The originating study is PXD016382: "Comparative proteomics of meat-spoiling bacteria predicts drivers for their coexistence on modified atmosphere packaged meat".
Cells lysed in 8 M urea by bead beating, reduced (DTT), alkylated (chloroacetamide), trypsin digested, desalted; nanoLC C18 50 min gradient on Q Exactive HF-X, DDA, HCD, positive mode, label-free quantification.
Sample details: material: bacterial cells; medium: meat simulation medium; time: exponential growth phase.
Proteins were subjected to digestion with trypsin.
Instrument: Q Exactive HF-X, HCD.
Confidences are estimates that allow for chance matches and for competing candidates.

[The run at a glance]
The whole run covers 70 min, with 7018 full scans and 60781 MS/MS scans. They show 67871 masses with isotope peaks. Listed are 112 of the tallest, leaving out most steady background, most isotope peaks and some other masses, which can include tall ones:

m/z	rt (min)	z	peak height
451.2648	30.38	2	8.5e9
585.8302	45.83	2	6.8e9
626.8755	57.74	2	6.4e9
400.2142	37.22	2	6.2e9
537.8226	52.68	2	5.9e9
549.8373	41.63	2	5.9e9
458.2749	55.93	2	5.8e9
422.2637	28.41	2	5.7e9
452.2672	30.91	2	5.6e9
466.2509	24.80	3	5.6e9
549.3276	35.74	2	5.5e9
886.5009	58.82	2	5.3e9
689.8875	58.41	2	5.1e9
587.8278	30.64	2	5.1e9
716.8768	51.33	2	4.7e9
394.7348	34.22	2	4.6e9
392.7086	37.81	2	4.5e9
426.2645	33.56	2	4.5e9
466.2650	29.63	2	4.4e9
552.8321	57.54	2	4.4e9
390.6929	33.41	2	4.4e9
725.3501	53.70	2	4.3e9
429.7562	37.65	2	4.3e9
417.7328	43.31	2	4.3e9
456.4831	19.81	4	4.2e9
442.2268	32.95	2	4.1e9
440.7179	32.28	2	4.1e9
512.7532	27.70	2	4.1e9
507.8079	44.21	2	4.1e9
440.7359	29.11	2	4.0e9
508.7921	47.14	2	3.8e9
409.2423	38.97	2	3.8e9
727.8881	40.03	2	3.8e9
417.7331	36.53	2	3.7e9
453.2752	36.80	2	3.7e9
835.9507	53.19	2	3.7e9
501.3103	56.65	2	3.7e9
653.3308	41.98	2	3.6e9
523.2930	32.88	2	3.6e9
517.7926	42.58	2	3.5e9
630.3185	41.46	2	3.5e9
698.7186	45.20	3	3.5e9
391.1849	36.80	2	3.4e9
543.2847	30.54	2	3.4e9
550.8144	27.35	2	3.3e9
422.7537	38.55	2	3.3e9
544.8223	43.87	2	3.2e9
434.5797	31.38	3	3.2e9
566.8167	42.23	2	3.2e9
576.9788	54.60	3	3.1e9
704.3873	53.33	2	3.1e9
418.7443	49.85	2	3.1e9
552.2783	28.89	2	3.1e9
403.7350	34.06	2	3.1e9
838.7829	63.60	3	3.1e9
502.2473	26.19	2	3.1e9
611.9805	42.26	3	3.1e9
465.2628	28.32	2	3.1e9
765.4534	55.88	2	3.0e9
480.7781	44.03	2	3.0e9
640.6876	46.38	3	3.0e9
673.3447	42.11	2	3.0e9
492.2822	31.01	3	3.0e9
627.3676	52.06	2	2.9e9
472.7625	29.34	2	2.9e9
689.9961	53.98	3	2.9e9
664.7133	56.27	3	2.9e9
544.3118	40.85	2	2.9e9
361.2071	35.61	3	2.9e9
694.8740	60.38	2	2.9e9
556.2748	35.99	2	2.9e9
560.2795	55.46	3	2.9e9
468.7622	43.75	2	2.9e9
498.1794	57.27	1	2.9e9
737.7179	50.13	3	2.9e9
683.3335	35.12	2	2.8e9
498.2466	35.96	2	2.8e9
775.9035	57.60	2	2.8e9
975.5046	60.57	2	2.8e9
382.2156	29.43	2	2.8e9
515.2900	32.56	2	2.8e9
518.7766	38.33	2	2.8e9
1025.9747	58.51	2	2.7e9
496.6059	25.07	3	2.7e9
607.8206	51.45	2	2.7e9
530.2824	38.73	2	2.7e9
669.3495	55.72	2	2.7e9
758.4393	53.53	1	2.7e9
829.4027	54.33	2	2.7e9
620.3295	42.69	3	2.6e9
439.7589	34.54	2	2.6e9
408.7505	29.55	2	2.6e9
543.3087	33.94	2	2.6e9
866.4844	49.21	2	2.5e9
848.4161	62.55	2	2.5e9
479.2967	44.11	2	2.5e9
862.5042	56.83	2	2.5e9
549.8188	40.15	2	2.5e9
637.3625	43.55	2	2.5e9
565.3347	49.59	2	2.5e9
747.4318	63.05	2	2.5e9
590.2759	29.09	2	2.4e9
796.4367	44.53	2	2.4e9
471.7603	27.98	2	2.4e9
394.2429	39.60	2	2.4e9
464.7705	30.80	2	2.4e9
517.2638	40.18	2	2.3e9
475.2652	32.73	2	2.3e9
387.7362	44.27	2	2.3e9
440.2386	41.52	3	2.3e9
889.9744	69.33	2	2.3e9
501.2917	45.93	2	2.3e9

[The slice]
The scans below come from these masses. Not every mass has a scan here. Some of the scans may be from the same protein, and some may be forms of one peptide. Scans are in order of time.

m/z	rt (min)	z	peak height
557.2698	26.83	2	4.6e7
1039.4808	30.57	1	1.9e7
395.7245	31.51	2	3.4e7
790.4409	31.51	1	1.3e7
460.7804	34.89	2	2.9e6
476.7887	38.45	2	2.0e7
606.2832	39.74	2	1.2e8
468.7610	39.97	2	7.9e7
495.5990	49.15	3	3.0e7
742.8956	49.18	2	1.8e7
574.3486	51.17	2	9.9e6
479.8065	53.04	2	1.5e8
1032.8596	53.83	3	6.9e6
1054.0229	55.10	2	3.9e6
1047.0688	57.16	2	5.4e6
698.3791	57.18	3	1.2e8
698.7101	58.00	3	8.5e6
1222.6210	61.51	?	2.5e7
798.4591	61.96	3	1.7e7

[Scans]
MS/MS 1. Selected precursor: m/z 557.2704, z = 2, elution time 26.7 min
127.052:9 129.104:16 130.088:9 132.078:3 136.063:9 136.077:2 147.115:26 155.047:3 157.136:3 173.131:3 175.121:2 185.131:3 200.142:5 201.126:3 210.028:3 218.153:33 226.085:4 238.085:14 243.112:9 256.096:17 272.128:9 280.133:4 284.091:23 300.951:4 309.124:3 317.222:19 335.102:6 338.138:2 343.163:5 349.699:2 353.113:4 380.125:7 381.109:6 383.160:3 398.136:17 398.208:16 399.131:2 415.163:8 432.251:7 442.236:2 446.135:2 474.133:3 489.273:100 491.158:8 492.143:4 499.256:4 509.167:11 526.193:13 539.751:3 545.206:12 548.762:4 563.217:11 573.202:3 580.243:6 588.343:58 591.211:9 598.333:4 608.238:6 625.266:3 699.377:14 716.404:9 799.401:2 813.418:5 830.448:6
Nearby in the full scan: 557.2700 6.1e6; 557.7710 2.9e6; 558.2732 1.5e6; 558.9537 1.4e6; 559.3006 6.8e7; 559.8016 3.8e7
Candidate sequences: none found

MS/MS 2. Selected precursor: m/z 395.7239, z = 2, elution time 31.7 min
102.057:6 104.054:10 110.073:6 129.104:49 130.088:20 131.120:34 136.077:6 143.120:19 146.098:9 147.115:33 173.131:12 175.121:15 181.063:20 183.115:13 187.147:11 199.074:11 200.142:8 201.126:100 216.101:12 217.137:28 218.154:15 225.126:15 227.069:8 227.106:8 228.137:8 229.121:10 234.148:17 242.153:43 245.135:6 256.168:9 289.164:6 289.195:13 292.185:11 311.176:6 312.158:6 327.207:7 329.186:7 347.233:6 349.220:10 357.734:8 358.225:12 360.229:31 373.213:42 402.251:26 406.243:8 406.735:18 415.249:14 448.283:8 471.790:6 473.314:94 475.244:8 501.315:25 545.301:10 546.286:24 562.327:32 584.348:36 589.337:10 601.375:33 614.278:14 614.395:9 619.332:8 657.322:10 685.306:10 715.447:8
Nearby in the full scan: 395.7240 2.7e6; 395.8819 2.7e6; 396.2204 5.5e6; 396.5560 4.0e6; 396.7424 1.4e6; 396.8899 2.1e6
Candidate sequences:
- DLNTLSK (firm)
Interpreted peaks: 129.10 is y1-H2O, 130.09 is y1-NH3, 147.12 is y1, 201.13 is a2, 229.12 is b2, 234.15 is y2, 311.18 is internal-LNT-H2O, 329.19 is internal-LNT, 347.23 is y3, 448.28 is y4, 545.30 is y5-NH3, 562.33 is y5

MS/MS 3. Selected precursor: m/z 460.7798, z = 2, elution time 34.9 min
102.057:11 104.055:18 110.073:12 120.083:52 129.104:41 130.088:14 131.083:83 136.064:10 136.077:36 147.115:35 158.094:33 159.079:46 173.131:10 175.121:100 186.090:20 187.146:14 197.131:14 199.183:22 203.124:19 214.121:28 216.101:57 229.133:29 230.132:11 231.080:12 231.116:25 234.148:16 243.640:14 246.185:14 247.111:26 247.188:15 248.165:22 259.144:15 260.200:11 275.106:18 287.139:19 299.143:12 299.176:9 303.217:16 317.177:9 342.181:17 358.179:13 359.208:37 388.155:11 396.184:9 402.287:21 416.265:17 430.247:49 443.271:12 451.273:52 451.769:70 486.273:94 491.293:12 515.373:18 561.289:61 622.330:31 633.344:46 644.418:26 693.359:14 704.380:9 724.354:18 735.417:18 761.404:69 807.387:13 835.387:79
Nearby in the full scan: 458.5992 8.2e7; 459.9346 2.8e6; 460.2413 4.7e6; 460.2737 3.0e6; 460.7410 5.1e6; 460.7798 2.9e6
Candidate sequences:
- QFELVKR picked at isotope +1 (firm)
Interpreted peaks: 102.06 is immonium E, 120.08 is immonium F, 158.09 is y1-NH3, 175.12 is y1, 303.22 is y2, 388.16 is b3-NH3, 402.29 is y3, 451.27 is parent-H2O++, 451.77 is parent-NH3++, 515.37 is y4, 644.42 is y5

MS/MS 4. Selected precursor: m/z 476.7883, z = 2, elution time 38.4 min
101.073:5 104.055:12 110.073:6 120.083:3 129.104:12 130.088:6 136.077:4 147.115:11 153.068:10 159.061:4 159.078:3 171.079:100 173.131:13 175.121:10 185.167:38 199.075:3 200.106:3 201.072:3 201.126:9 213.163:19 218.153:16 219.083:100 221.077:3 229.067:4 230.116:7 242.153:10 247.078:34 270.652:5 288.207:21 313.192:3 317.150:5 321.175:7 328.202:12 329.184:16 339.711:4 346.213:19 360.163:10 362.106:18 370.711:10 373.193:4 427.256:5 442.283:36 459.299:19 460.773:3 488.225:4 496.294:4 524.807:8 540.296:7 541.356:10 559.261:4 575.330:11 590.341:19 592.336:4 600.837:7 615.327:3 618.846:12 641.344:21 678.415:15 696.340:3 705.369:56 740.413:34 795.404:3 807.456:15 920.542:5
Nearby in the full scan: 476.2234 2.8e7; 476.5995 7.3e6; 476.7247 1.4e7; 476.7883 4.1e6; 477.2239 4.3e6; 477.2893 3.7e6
Candidate sequences:
- VIVTHDLR (firm)
Interpreted peaks: 110.07 is immonium H, 175.12 is y1, 185.17 is a2, 213.16 is b2, 270.65 is y4++, 288.21 is y2, 321.18 is y5++, 370.71 is y6++, 427.26 is y7++, 540.30 is y4, 641.34 is y5, 740.41 is y6

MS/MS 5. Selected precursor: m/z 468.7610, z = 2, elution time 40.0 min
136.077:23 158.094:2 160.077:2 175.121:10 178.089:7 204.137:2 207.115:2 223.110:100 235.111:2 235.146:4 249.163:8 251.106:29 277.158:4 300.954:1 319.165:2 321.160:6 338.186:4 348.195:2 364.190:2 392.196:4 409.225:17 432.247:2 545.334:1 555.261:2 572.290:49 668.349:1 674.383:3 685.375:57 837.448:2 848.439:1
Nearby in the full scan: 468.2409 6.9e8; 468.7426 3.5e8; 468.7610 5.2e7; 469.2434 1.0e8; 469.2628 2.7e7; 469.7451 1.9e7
Candidate sequences:
- VYEIIDGK (good)
Interpreted peaks: 136.08 is immonium Y, 204.14 is y2, 235.15 is a2, 319.17 is y3, 364.19 is a3, 432.25 is y4, 545.33 is y5, 674.38 is y6, 837.45 is y7

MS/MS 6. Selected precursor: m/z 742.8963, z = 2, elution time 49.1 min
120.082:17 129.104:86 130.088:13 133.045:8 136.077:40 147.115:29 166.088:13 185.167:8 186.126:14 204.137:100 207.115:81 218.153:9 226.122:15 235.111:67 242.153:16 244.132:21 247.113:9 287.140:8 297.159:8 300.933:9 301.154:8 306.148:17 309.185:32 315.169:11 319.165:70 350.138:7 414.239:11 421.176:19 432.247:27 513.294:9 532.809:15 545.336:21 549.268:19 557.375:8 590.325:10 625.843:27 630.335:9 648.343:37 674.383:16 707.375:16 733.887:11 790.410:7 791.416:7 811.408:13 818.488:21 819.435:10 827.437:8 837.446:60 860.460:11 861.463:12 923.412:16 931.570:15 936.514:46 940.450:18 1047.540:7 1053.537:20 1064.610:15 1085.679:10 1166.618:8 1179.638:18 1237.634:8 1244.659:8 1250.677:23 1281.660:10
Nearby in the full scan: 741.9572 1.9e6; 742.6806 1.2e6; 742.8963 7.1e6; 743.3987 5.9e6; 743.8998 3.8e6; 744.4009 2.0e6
Compared with scan 5, this peptide measures about 548.27 Da heavier. Recurring here: that scan's y2, y3, y4, y5, y6 and y7.
Candidate sequences:
- AYADKVYEIIDGK (firm)
Interpreted peaks: 129.10 is y1-H2O, 130.09 is y1-NH3, 136.08 is immonium Y, 147.12 is y1, 186.13 is y2-H2O, 204.14 is y2, 207.12 is a2, 235.11 is b2, 244.13 is internal-DK, 301.15 is y3-H2O, 306.15 is b3, 315.17 is internal-ADK, 319.17 is y3, 350.14 is internal-YAD, 414.24 is y4-H2O, 421.18 is b4, 432.25 is y4, 532.81 is y9++, 545.34 is y5, 549.27 is b5, 590.33 is y10++, 625.84 is y11++, 630.34 is b6-H2O, 648.34 is b6, 674.38 is y6, 707.38 is y12++, 733.89 is parent-H2O++, 811.41 is b7, 819.44 is y7-H2O, 837.45 is y7, 936.51 is y8, 940.45 is b8, 1053.54 is b9, 1064.61 is y9, 1166.62 is b10, 1179.64 is y10, 1250.68 is y11, 1281.66 is b11

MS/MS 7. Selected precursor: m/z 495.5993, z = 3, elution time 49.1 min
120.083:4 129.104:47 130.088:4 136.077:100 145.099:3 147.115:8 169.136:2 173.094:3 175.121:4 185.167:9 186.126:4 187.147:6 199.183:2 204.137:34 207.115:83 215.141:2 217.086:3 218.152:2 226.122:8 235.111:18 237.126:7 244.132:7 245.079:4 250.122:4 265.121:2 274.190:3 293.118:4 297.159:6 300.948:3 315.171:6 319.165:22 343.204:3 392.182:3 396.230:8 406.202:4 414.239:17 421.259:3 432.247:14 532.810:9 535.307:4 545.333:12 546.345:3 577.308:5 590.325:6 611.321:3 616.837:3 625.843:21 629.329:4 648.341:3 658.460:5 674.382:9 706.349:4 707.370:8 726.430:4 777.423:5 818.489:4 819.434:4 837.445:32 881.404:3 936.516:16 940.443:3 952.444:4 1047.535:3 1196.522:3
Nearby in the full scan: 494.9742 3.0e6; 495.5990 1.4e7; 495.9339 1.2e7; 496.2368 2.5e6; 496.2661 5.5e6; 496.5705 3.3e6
Same neutral mass as scan 6, at another charge and at about the same time. Shared peaks include scan 6's y5, y6, y7, y8, y9++, y10++, y11++ and y12++.
Candidate sequences:
- AYADKVYEIIDGK (firm)
Interpreted peaks: 129.10 is y1-H2O, 130.09 is y1-NH3, 136.08 is immonium Y, 147.12 is y1, 186.13 is y2-H2O, 204.14 is y2, 207.12 is a2, 235.11 is b2, 244.13 is internal-DK, 265.12 is internal-YE-CO, 293.12 is internal-YE, 315.17 is internal-ADK, 319.17 is y3, 343.20 is internal-DKV, 406.20 is internal-YEI, 414.24 is y4-H2O, 432.25 is y4, 532.81 is y9++, 545.33 is y5, 590.33 is y10++, 616.84 is y11-H2O++, 625.84 is y11++, 648.34 is b6, 674.38 is y6, 707.37 is y12++, 819.43 is y7-H2O, 837.45 is y7, 936.52 is y8, 940.44 is b8

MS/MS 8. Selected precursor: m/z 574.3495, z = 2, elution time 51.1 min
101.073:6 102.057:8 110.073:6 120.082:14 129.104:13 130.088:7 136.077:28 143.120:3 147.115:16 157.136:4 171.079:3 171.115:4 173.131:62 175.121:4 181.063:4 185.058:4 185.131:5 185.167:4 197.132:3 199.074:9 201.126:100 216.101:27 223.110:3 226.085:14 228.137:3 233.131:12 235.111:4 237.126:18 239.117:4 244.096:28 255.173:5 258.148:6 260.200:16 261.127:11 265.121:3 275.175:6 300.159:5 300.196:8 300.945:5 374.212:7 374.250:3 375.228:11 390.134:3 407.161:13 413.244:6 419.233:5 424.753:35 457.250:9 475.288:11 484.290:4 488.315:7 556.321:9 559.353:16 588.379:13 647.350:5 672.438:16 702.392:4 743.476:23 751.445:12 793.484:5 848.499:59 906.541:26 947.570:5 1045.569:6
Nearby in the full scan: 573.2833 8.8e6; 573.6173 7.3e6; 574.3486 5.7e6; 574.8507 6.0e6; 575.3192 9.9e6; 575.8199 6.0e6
Candidate sequences:
- SLVPYLTVQK (firm)
Interpreted peaks: 101.07 is immonium Q, 129.10 is y1-H2O, 130.09 is y1-NH3, 136.08 is immonium Y, 147.12 is y1, 173.13 is a2, 197.13 is internal-VP, 201.13 is b2, 228.14 is internal-VQ, 233.13 is internal-PY-CO, 258.15 is y2-NH3, 261.13 is internal-PY, 275.18 is y2, 300.20 is b3, 374.21 is internal-PYL, 424.75 is y7++, 588.38 is y5, 702.39 is internal-PYLTVQ, 751.45 is y6, 848.50 is y7, 947.57 is y8

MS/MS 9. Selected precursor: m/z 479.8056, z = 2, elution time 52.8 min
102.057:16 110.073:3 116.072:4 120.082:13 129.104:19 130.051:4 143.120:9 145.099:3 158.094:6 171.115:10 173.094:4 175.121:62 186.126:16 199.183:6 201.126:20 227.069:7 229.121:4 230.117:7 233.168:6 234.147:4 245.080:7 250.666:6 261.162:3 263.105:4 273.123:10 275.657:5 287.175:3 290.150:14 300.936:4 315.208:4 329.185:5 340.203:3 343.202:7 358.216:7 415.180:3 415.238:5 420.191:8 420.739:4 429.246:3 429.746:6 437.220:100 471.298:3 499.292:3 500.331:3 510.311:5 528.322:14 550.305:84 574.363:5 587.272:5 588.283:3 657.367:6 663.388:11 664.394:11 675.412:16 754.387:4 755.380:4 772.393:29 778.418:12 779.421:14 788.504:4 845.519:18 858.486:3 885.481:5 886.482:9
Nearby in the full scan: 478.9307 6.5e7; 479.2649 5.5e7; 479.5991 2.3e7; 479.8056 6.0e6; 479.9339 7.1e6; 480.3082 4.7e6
Candidate sequences:
- LGITNLLSK (good)
Interpreted peaks: 129.10 is y1-H2O, 143.12 is a2, 171.12 is b2, 234.15 is y2, 471.30 is a5, 499.29 is b5, 574.36 is y5, 675.41 is y6, 788.50 is y7, 845.52 is y8
Likely also present: GKTAGLEDIIFDR [z=3] - 175.12 is y1, 186.13 is b2, 287.18 is b3, 290.15 is y2, 358.22 is b4, 415.24 is b5, 437.22 is y3, 528.32 is b6, 550.31 is y4, 657.37 is b7, 663.39 is y5, 772.39 is b8, 778.42 is y6, 885.48 is b9

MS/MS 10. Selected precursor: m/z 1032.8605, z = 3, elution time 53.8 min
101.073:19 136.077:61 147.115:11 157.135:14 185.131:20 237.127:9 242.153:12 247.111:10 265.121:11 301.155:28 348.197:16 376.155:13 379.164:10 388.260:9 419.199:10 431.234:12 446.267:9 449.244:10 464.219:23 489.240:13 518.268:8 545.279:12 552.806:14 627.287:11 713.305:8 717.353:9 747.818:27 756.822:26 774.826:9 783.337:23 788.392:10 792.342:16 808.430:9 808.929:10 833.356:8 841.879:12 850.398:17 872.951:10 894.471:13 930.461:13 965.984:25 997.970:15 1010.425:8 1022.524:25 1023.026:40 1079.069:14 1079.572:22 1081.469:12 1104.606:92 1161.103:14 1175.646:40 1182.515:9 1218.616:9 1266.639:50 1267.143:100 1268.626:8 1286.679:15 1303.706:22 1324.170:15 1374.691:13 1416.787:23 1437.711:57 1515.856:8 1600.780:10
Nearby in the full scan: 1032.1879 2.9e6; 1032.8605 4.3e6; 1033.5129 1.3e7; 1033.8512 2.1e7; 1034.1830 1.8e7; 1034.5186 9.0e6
Candidate sequences:
- ALYTNPDYILADEPTSALDSQRVDEVAK picked at isotope +2 (good)
Interpreted peaks: 101.07 is immonium Q, 136.08 is immonium Y, 147.12 is y1, 157.14 is a2, 185.13 is b2, 348.20 is b3, 376.16 is internal-PDY, 379.16 is internal-YTN, 431.23 is b4-H2O, 446.27 is y4, 449.24 is b4, 489.24 is internal-PDYI, 545.28 is b5-H2O, 808.43 is y15++, 808.93 is y15++ iso1, 872.95 is y16++, 930.46 is y17++, 965.98 is y18++, 1022.52 is y19++, 1023.03 is y19++ iso1, 1079.07 is y20++, 1079.57 is y20++ iso1, 1218.62 is b11-NH3, 1266.64 is y23++, 1267.14 is y23++ iso1

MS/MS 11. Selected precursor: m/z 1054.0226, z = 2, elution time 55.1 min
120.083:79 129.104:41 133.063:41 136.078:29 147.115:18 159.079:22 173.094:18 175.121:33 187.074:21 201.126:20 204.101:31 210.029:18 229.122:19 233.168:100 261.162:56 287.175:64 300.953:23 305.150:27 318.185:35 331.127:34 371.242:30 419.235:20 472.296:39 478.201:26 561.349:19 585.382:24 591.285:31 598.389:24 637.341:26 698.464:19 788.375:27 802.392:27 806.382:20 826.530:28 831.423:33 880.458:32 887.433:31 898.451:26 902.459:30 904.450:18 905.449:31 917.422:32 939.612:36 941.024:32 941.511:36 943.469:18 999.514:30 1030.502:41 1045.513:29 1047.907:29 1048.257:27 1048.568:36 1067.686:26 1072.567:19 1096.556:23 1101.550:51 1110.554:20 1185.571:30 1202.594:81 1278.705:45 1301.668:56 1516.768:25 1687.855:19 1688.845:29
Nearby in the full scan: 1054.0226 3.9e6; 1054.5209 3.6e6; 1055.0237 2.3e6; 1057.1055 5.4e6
Candidate sequences:
- LFGTGDSQVTALDHVNFTAN (firm)
Interpreted peaks: 120.08 is immonium F, 133.06 is y1, 159.08 is internal-GT, 173.09 is internal-TA, 187.07 is y2-NH3, 201.13 is internal-VT, 204.10 is y2, 229.12 is internal-LD, 233.17 is a2, 261.16 is b2, 305.15 is y3, 318.19 is b3, 331.13 is internal-DSQ, 419.24 is b4, 591.29 is b6, 788.38 is b8-H2O, 802.39 is y7, 806.38 is b8, 887.43 is b9-H2O, 905.45 is b9, 917.42 is y8, 943.47 is b18-H2O++, 1030.50 is y9, 1045.51 is parent-NH3++, 1101.55 is y10, 1185.57 is y11-NH3, 1202.59 is y11, 1301.67 is y12, 1516.77 is y14

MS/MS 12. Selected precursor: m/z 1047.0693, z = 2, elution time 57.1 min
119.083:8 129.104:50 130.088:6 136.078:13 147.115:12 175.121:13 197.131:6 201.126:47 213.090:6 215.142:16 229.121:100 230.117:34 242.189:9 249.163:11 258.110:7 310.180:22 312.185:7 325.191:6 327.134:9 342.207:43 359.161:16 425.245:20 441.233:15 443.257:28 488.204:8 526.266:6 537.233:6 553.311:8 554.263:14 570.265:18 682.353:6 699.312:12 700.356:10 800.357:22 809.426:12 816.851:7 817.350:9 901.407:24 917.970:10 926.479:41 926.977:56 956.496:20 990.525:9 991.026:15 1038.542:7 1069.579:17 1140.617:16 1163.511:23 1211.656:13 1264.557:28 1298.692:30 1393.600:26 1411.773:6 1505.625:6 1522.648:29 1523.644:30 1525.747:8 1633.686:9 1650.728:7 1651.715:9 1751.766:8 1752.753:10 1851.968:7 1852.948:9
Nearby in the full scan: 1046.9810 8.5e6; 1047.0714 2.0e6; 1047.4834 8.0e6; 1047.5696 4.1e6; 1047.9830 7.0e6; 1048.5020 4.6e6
Candidate sequences:
- IKPDNNLSAALFTQYLER (firm)
Interpreted peaks: 136.08 is immonium Y, 175.12 is y1, 230.12 is internal-SAA, 242.19 is b2, 327.13 is internal-PDN, 554.26 is internal-PDNNL, 809.43 is y6, 917.97 is y16-NH3++, 926.48 is y16++, 926.98 is y16++ iso1, 956.50 is y7, 990.53 is y17++, 991.03 is y17++ iso1, 1069.58 is y8, 1140.62 is y9, 1211.66 is y10, 1298.69 is y11, 1411.77 is y12
Likely also present: DLLTQEETDFTTEEMYK [z=2] - 147.12 is y1, 229.12 is b2, 310.18 is y2, 342.21 is b3, 443.26 is b4, 570.27 is y4, 699.31 is y5, 700.36 is b6, 800.36 is y6, 901.41 is y7, 1163.51 is y9, 1264.56 is y10, 1393.60 is y11, 1522.65 is y12

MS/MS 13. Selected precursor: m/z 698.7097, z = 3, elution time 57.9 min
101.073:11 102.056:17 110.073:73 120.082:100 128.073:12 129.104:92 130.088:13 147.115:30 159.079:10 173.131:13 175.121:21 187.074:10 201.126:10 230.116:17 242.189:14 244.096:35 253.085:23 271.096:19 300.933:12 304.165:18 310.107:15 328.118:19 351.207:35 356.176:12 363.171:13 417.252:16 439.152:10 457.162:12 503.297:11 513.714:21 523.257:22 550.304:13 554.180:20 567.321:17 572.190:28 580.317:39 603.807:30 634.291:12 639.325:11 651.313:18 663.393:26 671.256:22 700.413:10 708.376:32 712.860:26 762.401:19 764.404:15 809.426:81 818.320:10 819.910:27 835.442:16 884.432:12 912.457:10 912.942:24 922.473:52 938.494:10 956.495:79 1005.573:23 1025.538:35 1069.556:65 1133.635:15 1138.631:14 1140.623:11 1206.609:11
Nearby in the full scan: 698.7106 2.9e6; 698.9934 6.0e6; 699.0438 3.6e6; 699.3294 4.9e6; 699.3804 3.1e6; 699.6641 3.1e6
Against scan 12, the neutral mass is about 0.98 Da heavier. Recurring here: scan 12's b2, y1, y6, y7 and y9.
Candidate sequences:
- IKPDNN[Deamidated]LSAALFTQYLER (tentative)
- IKPDN[Deamidated]NLSAALFTQYLER (tentative)
Positional isomers that this scan does not fully resolve.
Interpreted peaks (best match): 101.07 is immonium Q, 102.06 is immonium E, 120.08 is immonium F, 175.12 is y1, 230.12 is internal-SAA, 242.19 is b2, 304.17 is y2, 417.25 is y3, 550.30 is b5-H2O, 580.32 is y4, 708.38 is y5, 809.43 is y6, 938.49 is y7-H2O, 956.50 is y7, 1025.54 is b10, 1138.63 is b11, 1140.62 is y9

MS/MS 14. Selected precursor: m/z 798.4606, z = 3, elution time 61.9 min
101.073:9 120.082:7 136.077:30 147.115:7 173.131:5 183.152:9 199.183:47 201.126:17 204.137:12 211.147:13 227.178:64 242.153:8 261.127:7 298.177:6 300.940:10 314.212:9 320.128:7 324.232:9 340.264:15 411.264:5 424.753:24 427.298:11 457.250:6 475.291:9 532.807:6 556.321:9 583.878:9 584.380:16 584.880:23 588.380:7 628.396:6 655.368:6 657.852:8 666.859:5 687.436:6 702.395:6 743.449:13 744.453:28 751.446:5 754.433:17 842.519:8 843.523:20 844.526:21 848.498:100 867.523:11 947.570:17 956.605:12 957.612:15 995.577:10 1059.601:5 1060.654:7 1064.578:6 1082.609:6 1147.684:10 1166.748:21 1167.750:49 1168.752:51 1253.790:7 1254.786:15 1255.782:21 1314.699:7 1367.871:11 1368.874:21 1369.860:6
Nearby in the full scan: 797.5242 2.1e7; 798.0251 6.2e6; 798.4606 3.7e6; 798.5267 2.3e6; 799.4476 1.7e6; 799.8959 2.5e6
Candidate sequences:
- LSHIGFVLQSYSLVPYLTVQK picked at isotope +1 (firm)
Interpreted peaks: 101.07 is immonium Q, 120.08 is immonium F, 136.08 is immonium Y, 147.12 is y1, 173.13 is a2, 201.13 is b2, 314.21 is internal-LTV, 424.75 is y7++, 475.29 is y4, 532.81 is b10-H2O++, 588.38 is y5, 655.37 is b6, 657.85 is b12-H2O++, 666.86 is b12++, 702.40 is internal-PYLTVQ, 751.45 is y6, 754.43 is b7, 848.50 is y7, 867.52 is b8, 947.57 is y8, 995.58 is b9, 1059.60 is b19++, 1060.65 is y9, 1082.61 is b10, 1147.68 is y10, 1314.70 is b12-H2O

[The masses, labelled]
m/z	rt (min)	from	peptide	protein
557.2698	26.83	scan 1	unassigned	-
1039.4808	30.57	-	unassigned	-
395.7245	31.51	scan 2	DLNTLSK	ABC transporter ATP-binding protein (A0AB35FZE8)
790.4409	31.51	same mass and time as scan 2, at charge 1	DLNTLSK	ABC transporter ATP-binding protein (A0AB35FZE8)
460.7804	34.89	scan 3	QFELVKR picked at isotope +1	ABC transporter ATP-binding protein (A0AB35FZE8)
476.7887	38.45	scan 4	VIVTHDLR	ABC transporter ATP-binding protein (A0AB35FZE8)
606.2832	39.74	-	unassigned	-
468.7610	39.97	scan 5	VYEIIDGK	ABC transporter ATP-binding protein (A0AB35FZE8)
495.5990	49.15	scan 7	AYADKVYEIIDGK	ABC transporter ATP-binding protein (A0AB35FZE8)
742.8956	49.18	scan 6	AYADKVYEIIDGK	ABC transporter ATP-binding protein (A0AB35FZE8)
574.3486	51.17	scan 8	SLVPYLTVQK	ABC transporter ATP-binding protein (A0AB35FZE8)
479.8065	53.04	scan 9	LGITNLLSK	ABC transporter ATP-binding protein (A0AB35FZE8)
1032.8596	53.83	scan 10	ALYTNPDYILADEPTSALDSQRVDEVAK picked at isotope +2	ABC transporter ATP-binding protein (A0AB35FZE8)
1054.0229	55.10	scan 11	LFGTGDSQVTALDHVNFTAN	ABC transporter ATP-binding protein (A0AB35FZE8)
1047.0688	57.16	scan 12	IKPDNNLSAALFTQYLER	ABC transporter ATP-binding protein (A0AB35FZE8)
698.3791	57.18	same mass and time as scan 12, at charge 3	IKPDNNLSAALFTQYLER	ABC transporter ATP-binding protein (A0AB35FZE8)
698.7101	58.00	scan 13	IKPDNN[Deamidated]LSAALFTQYLER (site uncertain)	ABC transporter ATP-binding protein (A0AB35FZE8)
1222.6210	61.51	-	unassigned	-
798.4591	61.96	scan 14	LSHIGFVLQSYSLVPYLTVQK picked at isotope +1	ABC transporter ATP-binding protein (A0AB35FZE8)

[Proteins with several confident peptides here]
- Scans 2, 3, 4, 5, 6, 7, 8, 9, 10, 11, 12, 13 and 14: 11 peptides of ABC transporter ATP-binding protein (KII88_06090, A0AB35FZE8). These scans cover residues 12-31, 70-76, 84-138, 156-183, 197-204 and 207-219 of its 223 residues.